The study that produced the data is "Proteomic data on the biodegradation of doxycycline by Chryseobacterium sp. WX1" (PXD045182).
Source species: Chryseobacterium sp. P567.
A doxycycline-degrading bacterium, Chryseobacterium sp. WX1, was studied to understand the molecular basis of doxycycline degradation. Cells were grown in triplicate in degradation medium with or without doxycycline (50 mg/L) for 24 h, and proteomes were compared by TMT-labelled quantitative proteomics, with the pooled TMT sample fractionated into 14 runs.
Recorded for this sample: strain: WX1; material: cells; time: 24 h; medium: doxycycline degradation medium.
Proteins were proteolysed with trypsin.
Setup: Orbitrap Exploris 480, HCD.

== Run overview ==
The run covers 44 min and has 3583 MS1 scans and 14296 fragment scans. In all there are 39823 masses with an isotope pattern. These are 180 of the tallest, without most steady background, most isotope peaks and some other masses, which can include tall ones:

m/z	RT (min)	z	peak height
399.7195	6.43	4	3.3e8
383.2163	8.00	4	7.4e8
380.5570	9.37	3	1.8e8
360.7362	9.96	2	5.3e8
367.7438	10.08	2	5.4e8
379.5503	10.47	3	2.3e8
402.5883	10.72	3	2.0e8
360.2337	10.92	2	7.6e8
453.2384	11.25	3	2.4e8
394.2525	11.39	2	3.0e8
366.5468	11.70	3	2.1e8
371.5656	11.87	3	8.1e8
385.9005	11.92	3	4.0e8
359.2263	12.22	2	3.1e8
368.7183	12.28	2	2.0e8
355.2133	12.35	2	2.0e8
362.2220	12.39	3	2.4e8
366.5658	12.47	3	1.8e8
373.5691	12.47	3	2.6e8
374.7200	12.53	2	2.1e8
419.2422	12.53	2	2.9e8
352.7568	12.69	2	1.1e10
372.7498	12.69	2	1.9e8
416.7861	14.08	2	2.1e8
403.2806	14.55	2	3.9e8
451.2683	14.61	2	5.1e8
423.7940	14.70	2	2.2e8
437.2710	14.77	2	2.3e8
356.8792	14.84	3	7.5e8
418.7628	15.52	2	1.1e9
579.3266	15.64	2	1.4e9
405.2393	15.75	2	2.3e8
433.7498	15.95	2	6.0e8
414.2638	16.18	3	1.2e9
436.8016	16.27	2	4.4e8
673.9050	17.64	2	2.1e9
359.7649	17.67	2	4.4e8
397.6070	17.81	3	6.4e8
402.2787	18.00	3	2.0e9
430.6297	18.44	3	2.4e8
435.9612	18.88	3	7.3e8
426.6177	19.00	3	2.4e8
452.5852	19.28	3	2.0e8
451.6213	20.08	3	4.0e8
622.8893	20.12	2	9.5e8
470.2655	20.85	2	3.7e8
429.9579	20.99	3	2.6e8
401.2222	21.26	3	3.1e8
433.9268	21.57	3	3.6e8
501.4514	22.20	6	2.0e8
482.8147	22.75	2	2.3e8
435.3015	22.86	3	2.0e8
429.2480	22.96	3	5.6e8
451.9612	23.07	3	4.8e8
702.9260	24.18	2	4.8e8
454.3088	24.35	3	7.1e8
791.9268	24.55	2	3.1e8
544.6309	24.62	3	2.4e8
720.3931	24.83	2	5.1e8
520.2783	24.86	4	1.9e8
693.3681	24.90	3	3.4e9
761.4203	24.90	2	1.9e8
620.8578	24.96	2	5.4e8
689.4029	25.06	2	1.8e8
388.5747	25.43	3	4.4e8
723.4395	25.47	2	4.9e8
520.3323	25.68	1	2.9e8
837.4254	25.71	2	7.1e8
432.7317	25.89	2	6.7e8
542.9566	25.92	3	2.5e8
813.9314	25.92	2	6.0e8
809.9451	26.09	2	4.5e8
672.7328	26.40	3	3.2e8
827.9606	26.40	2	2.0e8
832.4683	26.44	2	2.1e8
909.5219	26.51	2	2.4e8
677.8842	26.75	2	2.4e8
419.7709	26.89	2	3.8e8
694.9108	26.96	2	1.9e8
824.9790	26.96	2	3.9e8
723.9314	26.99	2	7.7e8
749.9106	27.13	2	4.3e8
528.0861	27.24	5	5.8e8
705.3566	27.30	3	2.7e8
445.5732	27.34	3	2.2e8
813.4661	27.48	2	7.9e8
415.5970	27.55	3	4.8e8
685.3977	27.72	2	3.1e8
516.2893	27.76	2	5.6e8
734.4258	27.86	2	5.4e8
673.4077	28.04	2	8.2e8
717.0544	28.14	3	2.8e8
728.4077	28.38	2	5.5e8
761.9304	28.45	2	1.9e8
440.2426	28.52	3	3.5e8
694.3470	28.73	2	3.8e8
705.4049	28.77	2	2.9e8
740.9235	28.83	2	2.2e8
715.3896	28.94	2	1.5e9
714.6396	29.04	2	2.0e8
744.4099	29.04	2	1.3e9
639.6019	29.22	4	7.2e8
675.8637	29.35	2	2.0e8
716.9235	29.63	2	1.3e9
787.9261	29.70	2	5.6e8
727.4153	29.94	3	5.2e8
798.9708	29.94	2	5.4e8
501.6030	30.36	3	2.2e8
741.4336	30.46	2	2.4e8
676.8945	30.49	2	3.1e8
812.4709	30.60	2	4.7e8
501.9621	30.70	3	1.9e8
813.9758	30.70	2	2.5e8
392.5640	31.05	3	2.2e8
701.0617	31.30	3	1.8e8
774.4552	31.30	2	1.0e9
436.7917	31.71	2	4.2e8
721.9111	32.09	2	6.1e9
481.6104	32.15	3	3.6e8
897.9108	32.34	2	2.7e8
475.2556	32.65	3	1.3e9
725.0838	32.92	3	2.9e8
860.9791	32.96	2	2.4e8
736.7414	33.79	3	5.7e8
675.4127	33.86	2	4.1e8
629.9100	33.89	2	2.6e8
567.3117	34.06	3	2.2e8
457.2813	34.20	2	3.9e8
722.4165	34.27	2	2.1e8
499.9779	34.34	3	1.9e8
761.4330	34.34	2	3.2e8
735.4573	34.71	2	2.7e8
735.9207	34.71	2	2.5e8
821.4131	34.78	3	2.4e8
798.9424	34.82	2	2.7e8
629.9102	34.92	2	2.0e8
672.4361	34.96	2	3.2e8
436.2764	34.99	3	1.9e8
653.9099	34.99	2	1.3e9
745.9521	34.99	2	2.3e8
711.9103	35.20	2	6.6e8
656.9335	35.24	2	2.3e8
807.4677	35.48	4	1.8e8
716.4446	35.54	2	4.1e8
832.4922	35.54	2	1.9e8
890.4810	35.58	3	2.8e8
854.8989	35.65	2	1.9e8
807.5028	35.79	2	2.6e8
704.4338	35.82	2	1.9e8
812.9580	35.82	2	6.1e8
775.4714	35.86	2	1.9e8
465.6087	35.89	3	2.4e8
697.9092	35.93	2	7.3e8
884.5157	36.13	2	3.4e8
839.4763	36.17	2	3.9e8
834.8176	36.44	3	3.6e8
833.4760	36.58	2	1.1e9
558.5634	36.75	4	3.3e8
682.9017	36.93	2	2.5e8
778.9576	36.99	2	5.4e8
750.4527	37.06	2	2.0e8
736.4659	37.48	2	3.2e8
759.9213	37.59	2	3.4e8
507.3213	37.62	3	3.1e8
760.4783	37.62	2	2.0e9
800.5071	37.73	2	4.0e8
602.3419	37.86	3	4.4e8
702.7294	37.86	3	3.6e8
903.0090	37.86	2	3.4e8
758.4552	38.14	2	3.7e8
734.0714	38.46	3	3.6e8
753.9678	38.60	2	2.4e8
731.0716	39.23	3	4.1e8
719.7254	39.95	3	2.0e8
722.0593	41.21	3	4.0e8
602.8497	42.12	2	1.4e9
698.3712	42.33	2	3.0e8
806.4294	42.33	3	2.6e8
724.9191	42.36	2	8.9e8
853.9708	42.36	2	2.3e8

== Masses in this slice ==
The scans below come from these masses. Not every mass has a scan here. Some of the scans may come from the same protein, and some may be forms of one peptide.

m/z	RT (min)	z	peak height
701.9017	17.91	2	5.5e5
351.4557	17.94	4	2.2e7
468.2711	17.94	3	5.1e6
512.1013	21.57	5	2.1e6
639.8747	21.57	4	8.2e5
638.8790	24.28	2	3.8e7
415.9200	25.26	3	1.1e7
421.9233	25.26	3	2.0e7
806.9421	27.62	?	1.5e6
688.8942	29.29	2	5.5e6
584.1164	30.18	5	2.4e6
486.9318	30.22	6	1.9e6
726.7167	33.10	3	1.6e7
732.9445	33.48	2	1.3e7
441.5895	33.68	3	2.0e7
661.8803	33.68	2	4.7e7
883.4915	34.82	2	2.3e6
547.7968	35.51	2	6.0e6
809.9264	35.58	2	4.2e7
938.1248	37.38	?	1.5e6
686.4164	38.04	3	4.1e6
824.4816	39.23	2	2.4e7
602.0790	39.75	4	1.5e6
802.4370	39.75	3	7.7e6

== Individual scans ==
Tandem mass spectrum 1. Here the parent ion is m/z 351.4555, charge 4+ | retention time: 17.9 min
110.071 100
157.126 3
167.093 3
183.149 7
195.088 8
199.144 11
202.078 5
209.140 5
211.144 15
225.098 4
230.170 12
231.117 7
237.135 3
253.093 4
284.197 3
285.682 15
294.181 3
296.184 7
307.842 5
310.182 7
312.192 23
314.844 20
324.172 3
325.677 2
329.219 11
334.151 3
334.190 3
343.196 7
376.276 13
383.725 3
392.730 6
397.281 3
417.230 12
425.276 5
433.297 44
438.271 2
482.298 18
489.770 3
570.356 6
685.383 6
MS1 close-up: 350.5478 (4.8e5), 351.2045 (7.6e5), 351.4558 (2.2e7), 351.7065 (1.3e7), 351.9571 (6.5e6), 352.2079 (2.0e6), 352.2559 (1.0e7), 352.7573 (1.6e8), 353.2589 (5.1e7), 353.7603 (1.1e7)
Identified fragments: y1 (376.276), y2 (433.297), y3 (570.356), y3++ (285.682), y4 (685.383), y4++ (343.196), y5++ (392.730), y4-H2O++ (334.190), y5-H2O++ (383.725), int(HG-CO) (167.093), int(HG) (195.088), int(DH-CO) (225.098), int(DH) (253.093), H immonium (110.071), intact tag (230.170)
Peptide call: (tmt)-FELVDHGK(tmt) (prob. 0.90)

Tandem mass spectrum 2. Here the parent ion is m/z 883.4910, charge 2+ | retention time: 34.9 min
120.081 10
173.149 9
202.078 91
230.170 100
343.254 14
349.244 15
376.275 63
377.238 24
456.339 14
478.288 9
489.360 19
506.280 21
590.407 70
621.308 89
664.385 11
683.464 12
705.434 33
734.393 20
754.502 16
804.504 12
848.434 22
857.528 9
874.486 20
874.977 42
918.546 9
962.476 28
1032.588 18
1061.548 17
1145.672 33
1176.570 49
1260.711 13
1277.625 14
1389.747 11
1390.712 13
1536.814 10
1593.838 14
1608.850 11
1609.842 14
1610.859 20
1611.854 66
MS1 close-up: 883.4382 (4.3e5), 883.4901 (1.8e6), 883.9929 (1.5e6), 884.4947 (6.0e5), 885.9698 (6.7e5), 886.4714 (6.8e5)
Identified fragments: y1 (376.275), y2 (489.360), y3 (590.407), y4 (705.434), y5 (804.504), y6 (918.546), y7 (1032.588), y8 (1145.672), y10 (1389.747), b1 (377.238), b2 (506.280), b3 (621.308), b4 (734.393), b5 (848.434), b6 (962.476), b7 (1061.548), b8 (1176.570), b9 (1277.625), b10 (1390.712), a1 (349.244), a2 (478.288), prec-H2O++ (874.486), prec-NH3++ (874.977), F immonium (120.081), intact tag (230.170)
Peptide call: (tmt)-FEDLNNVDTLK(tmt) (prob. 0.99)

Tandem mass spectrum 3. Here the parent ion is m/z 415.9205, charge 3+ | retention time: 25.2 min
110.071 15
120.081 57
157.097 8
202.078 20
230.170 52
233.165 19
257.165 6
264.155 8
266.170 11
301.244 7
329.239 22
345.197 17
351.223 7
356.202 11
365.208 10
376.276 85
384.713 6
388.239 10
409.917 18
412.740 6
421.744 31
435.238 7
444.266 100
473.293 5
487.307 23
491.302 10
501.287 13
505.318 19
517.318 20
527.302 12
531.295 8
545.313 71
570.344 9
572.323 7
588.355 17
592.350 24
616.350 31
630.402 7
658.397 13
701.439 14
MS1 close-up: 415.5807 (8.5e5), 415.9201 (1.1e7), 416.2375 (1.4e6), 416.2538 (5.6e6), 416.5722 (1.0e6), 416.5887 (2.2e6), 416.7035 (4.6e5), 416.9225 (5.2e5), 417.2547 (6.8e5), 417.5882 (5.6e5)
Identified fragments: y1 (376.276), y2 (505.318), y3 (588.355), y4 (701.439), y4++ (351.223), b1 (329.239), b2 (444.266), b3 (545.313), b4 (658.397), y2-H2O (487.307), y3-H2O (570.344), b3-H2O (527.302), a1 (301.244), a3 (517.318), a4 (630.402), prec-H2O+++ (409.917), intact tag (230.170)
Peptide call: (tmt)-VDTLT(-h2o)EK(tmt) (prob. 0.90)

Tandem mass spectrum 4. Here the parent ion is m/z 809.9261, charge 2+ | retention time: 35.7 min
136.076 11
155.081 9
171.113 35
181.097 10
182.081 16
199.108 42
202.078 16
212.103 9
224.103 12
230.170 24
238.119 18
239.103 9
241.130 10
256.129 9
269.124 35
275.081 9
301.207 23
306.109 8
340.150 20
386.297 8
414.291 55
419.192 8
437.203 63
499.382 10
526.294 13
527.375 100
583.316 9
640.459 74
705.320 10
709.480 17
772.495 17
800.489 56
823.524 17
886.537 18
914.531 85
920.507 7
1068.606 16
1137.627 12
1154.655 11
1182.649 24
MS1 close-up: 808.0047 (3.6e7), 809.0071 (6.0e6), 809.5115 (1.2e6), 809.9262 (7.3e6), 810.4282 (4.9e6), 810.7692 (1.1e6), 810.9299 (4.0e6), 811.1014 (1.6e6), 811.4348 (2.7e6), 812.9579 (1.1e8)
Identified fragments: y1 (182.081), y2 (239.103), y3 (340.150), y4 (437.203), y7 (705.320), b1 (301.207), b2 (414.291), b3 (527.375), b4 (640.459), b5 (800.489), b6 (914.531), b8 (1068.606), b9 (1182.649), y4-H2O (419.192), a2 (386.297), a3 (499.382), a5 (772.495), a6 (886.537), a9 (1154.655), int(PG) (155.081), int(PT-CO) (171.113), int(PT-H2O) (181.097), int(PT) (199.108), int(NP) (212.103), int(PTG-H2O) (238.119), int(PTG) (256.129), int(NPG) (269.124), int(C(cam)N) (275.081), Y immonium (136.076), intact tag (230.170)
Peptide call: (tmt)-AIIIC(cam)NPGNPTGY (prob. 0.99)

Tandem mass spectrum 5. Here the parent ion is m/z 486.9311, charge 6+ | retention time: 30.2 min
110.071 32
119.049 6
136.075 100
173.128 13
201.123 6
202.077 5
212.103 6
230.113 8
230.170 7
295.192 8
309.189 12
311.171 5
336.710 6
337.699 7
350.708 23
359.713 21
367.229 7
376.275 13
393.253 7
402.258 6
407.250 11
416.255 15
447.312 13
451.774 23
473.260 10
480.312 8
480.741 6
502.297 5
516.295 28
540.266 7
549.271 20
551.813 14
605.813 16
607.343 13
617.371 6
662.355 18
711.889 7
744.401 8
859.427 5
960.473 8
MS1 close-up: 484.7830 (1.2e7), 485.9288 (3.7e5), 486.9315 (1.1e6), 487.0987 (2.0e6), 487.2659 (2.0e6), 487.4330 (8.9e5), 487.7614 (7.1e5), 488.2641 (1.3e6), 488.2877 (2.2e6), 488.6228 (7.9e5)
Identified fragments: y1 (376.275), y2 (447.312), y3 (607.343), y4 (744.401), y5 (859.427), y6 (960.473), y6++ (480.741), y7++ (549.271), y8++ (605.813), y9++ (662.355), y10++ (711.889), b1 (367.229), b2 (480.312), b3 (617.371), b3++ (309.189), b4++ (359.713), b5++ (416.255), b6++ (451.774), b7++ (516.295), b8++ (551.813), y7-H2O++ (540.266), b4-H2O++ (350.708), b5-H2O++ (407.250), int(TV-CO) (173.128), int(TV) (201.123), int(GAT-H2O) (212.103), int(GAT) (230.113), H immonium (110.071), Y immonium (136.075), intact tag (230.170)
Peptide call: (tmt)-HIHTLAEAYGATVILHTDHC(cam)AK(tmt) (prob. 0.99)

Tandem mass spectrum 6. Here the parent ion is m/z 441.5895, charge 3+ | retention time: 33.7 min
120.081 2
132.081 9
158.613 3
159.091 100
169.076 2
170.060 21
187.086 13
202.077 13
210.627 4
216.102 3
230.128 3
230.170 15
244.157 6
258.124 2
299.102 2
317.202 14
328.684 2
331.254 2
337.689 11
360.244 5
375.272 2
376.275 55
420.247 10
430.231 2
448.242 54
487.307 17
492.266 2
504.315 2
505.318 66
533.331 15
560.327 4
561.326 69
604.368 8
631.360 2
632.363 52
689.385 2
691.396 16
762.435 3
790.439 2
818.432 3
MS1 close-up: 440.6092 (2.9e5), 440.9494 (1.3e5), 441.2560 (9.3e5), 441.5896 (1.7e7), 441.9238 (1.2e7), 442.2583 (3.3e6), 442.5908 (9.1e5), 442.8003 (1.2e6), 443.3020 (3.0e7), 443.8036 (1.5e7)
Identified fragments: y1 (376.275), y2 (505.318), y3 (691.396), y4 (762.435), b1 (317.202), b2 (448.242), b3 (561.326), b4 (632.363), y2-H2O (487.307), y2-H2O++ (244.157), y3-NH3++ (337.689), b2-H2O (430.231), a2 (420.247), a3 (533.331), a4 (604.368), int(AW-CO) (230.128), int(AW) (258.124), W immonium (159.091), intact tag (230.170)
Peptide call: (tmt)-SMLAWEK(tmt) (prob. 0.95)

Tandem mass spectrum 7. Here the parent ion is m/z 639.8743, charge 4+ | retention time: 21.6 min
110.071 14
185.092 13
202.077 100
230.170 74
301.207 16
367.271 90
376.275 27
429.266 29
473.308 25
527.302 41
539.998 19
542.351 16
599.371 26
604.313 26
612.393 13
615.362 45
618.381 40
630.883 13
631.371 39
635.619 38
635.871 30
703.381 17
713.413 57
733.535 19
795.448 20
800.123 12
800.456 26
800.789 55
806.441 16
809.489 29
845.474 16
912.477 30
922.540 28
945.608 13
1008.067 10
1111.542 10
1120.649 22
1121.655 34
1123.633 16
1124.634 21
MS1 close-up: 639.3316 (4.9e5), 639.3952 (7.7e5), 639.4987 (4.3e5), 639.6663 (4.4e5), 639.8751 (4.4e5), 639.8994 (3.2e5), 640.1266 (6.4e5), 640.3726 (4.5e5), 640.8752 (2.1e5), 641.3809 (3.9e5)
Identified fragments: y1 (376.275), y2 (733.535), y2++ (367.271), y4 (945.608), y4++ (473.308), y8++ (809.489), y8+++ (539.998), y10++ (922.540), y10+++ (615.362), y12++ (1008.067), b1 (301.207), b2 (429.266), b3 (542.351), b4 (599.371), b5 (713.413), b11++ (806.441), b13++ (912.477), prec-NH3++++ (635.619), intact tag (230.170), prec-NH3++++ isotope (635.871)
Peptide call: (tmt)-AQIGNPEGEEK(tmt)PN(deam)K(tmt)K(tmt) (prob. 0.99)

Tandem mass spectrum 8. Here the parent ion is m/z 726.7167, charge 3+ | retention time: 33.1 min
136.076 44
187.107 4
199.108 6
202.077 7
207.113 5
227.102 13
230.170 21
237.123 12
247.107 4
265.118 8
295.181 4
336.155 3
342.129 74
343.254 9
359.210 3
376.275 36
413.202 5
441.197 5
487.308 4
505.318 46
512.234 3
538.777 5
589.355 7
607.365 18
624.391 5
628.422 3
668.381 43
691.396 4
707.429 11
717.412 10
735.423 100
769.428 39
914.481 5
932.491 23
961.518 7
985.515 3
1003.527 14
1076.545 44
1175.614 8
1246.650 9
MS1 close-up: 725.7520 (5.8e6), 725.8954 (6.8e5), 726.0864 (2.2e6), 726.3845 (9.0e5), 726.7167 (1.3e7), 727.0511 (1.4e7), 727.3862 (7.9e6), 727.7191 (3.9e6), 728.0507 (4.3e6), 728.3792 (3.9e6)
Identified fragments: y1 (376.275), y2 (505.318), y3 (668.381), y4 (769.428), y5 (932.491), y6 (1003.527), b1 (343.254), b3 (607.365), b4 (735.423), b6 (961.518), b7 (1076.545), b8 (1175.614), b9 (1246.650), y2-H2O (487.308), y5-H2O (914.481), y6-H2O (985.515), b3-H2O (589.355), b4-H2O (717.412), a4 (707.429), int(PE-CO) (199.108), int(PE) (227.102), int(YT-CO) (237.123), int(YT-H2O) (247.107), int(YT) (265.118), int(AYT) (336.155), int(PED) (342.129), int(PEDV) (441.197), int(PEDVA) (512.234), Y immonium (136.076), intact tag (230.170)
Peptide call: (tmt)-LYTQPEDVAYTYEK(tmt) (prob. 0.99)

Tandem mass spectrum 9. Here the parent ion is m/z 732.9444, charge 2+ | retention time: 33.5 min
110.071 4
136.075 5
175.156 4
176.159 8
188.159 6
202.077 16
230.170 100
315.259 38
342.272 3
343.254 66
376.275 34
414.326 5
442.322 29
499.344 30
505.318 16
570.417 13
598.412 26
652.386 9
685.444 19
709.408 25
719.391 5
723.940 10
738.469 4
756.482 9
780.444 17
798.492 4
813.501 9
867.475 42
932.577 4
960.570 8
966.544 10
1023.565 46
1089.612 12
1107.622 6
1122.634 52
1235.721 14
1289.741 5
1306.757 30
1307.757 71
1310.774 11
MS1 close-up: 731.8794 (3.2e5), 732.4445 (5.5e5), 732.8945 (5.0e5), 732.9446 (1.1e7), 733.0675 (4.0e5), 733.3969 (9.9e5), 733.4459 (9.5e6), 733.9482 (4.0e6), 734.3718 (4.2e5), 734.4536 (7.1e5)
Identified fragments: y1 (376.275), y2 (505.318), y3 (652.386), y4 (709.408), y5 (780.444), y6 (867.475), y7 (966.544), y8 (1023.565), y9 (1122.634), b1 (343.254), b2 (442.322), b3 (499.344), b4 (598.412), b5 (685.444), b6 (756.482), b7 (813.501), b8 (960.570), b9 (1089.612), b6-H2O (738.469), a1 (315.259), a2 (414.326), a4 (570.417), a8 (932.577), prec-H2O++ (723.940), intact tag (230.170)
Peptide call: (tmt)-IVGVSAGFEK(tmt) (prob. 0.99)

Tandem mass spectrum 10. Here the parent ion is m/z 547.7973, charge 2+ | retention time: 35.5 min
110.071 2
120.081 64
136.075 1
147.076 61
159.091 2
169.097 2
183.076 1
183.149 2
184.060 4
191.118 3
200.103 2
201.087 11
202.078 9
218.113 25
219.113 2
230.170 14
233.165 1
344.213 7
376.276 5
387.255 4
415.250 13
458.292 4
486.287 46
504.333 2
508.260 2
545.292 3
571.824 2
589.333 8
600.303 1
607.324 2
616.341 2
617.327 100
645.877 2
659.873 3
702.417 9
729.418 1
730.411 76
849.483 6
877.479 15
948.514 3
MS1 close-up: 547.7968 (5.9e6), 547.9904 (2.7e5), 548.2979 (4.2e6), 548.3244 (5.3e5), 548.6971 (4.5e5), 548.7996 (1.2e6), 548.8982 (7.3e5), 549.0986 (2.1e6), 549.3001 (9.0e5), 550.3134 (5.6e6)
Identified fragments: y1 (147.076), y2 (218.113), b1 (344.213), b2 (415.250), b3 (486.287), b4 (617.327), b5 (730.411), b6 (877.479), b7 (948.514), y2-H2O (200.103), y2-NH3 (201.087), b4-NH3 (600.303), a2 (387.255), a3 (458.292), a4 (589.333), a5 (702.417), a6 (849.483), int(FA-CO) (191.118), int(FA) (219.113), F immonium (120.081), intact tag (230.170)
Peptide call: (tmt)-NAAMLFAQ (prob. 0.99)

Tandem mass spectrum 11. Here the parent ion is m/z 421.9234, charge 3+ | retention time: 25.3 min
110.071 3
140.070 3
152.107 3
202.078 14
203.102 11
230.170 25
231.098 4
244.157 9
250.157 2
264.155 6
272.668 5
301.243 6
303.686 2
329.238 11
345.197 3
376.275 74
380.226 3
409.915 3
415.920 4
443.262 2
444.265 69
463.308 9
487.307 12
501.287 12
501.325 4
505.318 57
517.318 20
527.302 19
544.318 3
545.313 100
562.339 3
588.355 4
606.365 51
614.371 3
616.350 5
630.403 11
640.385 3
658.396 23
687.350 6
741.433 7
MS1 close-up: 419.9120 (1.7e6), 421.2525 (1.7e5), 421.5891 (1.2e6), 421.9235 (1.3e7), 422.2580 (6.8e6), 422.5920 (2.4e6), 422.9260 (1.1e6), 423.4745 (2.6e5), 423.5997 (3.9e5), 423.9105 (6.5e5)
Against scan 3, this peptide measures about 18.01 Da heavier. The peaks in common include scan 3's b1, b2, b3, b4, y1 and y2. Shifted by that mass: that scan's y3 to 606.365.
Identified fragments: y1 (376.275), y2 (505.318), y3 (606.365), y3++ (303.686), b1 (329.238), b2 (444.265), b3 (545.313), b4 (658.396), y2-H2O (487.307), y2-H2O++ (244.157), y3-H2O (588.355), b3-H2O (527.302), b4-H2O (640.385), b5-H2O (741.433), a1 (301.243), a3 (517.318), a4 (630.403), prec-H2O+++ (415.920), int(TE-CO) (203.102), int(TE) (231.098), intact tag (230.170)
Peptide call: (tmt)-VDTLTEK(tmt) (prob. 0.95)

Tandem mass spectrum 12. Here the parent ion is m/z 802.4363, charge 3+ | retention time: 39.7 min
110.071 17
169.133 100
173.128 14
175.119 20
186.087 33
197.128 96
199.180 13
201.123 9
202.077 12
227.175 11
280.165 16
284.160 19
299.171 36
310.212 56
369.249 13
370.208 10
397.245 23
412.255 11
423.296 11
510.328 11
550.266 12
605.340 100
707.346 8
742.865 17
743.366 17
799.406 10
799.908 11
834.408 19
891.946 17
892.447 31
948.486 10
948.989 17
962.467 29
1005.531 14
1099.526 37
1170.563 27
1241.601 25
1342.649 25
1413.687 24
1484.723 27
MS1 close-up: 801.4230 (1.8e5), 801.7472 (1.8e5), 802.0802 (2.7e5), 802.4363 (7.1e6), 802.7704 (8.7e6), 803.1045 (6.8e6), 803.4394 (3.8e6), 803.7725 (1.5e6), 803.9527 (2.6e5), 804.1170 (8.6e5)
Identified fragments: y1 (175.119), y5 (605.340), y7 (834.408), y8 (962.467), y9 (1099.526), y9++ (550.266), y10 (1170.563), y11 (1241.601), y12 (1342.649), y13 (1413.687), y13++ (707.346), y14 (1484.723), y14++ (742.865), y15++ (799.406), y17++ (891.946), y18++ (948.486), b2 (201.123), b4 (397.245), b5 (510.328), b3-H2O (280.165), a2 (173.128), a4 (369.249), int(PV-CO) (169.133), int(GQ) (186.087), int(PV) (197.128), int(LL-CO) (199.180), int(LL) (227.175), int(SPV) (284.160), int(LGQ) (299.171), int(PVL) (310.212), int(GQIA) (370.208), int(LLGQ) (412.255), int(PVLL) (423.296), H immonium (110.071), y14++ isotope (743.366), y15++ isotope (799.908), y17++ isotope (892.447), y18++ isotope (948.989)
Peptide call: LSPVLLGQIAATAAHQNDGPYIR (prob. 0.99)

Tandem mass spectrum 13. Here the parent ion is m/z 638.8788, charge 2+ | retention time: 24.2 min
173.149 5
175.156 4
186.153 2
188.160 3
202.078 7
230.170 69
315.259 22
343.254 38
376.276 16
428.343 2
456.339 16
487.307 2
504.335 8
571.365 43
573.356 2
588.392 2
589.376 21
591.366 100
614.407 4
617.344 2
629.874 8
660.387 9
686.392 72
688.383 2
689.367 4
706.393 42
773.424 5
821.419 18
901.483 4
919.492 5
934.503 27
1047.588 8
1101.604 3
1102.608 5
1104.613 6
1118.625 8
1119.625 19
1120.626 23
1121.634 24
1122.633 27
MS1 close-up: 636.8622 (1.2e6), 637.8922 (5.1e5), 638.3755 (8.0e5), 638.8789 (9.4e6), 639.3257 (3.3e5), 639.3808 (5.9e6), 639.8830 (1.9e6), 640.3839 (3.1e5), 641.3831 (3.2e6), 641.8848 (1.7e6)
Identified fragments: y1 (376.276), y2 (504.335), y3 (591.366), y4 (706.393), y5 (821.419), y6 (934.503), b1 (343.254), b2 (456.339), b3 (571.365), b4 (686.392), b5 (773.424), b6 (901.483), y2-NH3 (487.307), y3-H2O (573.356), y4-H2O (688.383), y4-NH3 (689.367), a1 (315.259), a2 (428.343), prec-H2O++ (629.874), intact tag (230.170)
Peptide call: (tmt)-ILDN(deam)SQK(tmt) (prob. 0.99)

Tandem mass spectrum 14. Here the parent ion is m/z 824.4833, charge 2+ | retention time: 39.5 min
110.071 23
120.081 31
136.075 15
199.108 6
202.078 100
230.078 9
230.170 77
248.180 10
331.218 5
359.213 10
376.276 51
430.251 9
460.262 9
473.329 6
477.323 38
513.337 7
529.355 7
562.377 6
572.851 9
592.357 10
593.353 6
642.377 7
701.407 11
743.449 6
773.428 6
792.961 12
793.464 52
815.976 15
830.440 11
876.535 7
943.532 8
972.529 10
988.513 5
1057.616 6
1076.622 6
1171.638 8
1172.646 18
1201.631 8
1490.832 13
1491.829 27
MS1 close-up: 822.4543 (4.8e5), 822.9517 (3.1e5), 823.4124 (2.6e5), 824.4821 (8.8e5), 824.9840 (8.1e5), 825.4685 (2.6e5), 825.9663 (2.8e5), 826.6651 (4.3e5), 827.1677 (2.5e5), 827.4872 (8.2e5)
Identified fragments: y1 (376.276), y2 (477.323), y3 (592.357), b1 (359.213), b2 (460.262), b4 (701.407), b5 (830.440), b6 (943.532), b8 (1171.638), y7-H2O (1057.616), a1 (331.218), prec-NH3++ (815.976), intact tag (230.170)
Peptide call: (tmt)-ETLQELIDTK(tmt) (prob. 0.99)

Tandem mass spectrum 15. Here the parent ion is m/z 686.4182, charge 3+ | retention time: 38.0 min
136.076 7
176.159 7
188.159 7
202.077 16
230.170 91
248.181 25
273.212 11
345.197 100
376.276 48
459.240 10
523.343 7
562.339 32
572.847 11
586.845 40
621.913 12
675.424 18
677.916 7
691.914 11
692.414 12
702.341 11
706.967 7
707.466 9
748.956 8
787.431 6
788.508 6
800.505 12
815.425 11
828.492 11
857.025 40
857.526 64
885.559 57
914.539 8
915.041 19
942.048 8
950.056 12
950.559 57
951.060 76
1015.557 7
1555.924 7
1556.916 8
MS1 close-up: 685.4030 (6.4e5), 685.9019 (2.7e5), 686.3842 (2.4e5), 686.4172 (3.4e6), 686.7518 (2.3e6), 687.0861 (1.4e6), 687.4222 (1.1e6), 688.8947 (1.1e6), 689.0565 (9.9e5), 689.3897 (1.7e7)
Identified fragments: y1 (376.276), y3 (562.339), y4 (675.424), y5 (788.508), y6 (885.559), y7++ (621.913), y9++ (706.967), y11++ (857.025), b1 (345.197), b2 (459.240), b4 (702.341), b5 (815.425), b6++ (586.845), b8++ (691.914), a5 (787.431), intact tag (230.170), b8++ isotope (692.414), y9++ isotope (707.466), y11++ isotope (857.526)
Peptide call: (tmt)-N(deam)NWGIK(tmt)PLLGEK(tmt) (prob. 0.99)

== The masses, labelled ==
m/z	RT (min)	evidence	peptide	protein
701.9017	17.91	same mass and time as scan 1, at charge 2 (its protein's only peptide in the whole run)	(tmt)-FELVDHGK(tmt)	fmt (rests on one peptide)
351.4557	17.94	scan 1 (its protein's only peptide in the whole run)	(tmt)-FELVDHGK(tmt)	fmt (rests on one peptide)
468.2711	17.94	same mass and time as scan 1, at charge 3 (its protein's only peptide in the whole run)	(tmt)-FELVDHGK(tmt)	fmt (rests on one peptide)
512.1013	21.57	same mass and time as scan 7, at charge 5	(tmt)-AQIGNPEGEEK(tmt)PN(deam)K(tmt)K(tmt)	fbaA
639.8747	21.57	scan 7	(tmt)-AQIGNPEGEEK(tmt)PN(deam)K(tmt)K(tmt)	fbaA
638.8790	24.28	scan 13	(tmt)-ILDN(deam)SQK(tmt)	fbaA
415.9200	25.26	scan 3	(tmt)-VDTLT(-h2o)EK(tmt)	rplF
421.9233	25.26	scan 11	(tmt)-VDTLTEK(tmt)	rplF
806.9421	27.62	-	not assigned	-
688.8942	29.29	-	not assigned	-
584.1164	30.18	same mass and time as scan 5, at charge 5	(tmt)-HIHTLAEAYGATVILHTDHC(cam)AK(tmt)	fbaA
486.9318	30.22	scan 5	(tmt)-HIHTLAEAYGATVILHTDHC(cam)AK(tmt)	fbaA
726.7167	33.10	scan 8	(tmt)-LYTQPEDVAYTYEK(tmt)	fbaA
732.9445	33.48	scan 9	(tmt)-IVGVSAGFEK(tmt)	rplF
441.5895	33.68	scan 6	(tmt)-SMLAWEK(tmt)	argS
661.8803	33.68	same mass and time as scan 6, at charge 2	(tmt)-SMLAWEK(tmt)	argS
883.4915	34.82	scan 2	(tmt)-FEDLNNVDTLK(tmt)	fbaA
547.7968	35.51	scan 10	(tmt)-NAAMLFAQ	Pyridoxal phosphate-dependent aminotransferase (A0AAD0YW12)
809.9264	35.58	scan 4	(tmt)-AIIIC(cam)NPGNPTGY	Pyridoxal phosphate-dependent aminotransferase (A0AAD0YW12)
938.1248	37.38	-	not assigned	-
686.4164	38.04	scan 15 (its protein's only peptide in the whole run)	(tmt)-N(deam)NWGIK(tmt)PLLGEK(tmt)	Carboxypeptidase regulatory-like domain-containing protein (A0A411DU73) (rests on one peptide)
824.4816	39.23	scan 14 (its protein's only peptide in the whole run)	(tmt)-ETLQELIDTK(tmt)	NUDIX domain-containing protein (A0AAD0YSG6) (rests on one peptide)
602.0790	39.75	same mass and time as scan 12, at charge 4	LSPVLLGQIAATAAHQNDGPYIR	Pyridoxal phosphate-dependent aminotransferase (A0AAD0YW12)
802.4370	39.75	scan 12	LSPVLLGQIAATAAHQNDGPYIR	Pyridoxal phosphate-dependent aminotransferase (A0AAD0YW12)

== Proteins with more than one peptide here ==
- Scans 2, 5, 7, 8 and 13: 5 peptides of Fructose-bisphosphate aldolase (fbaA, A0A411DRX4, Chryseobacterium indologenes). These scans cover residues 89-110, 192-205, 237-243, 309-323 and 346-356 of its 356 residues.
- Scans 3, 9 and 11: 2 peptides of Large ribosomal subunit protein uL6 (rplF, A0A1Z3W7M0, Chryseobacterium indologenes). These scans cover residues 76-85 and 123-129 of its 181 residues.
- Scans 4, 10 and 12: 3 peptides of Pyridoxal phosphate-dependent aminotransferase (EG352_11195, A0AAD0YW12, Chryseobacterium indologenes). These scans cover residues 167-179, 258-265 and 268-290 of its 401 residues.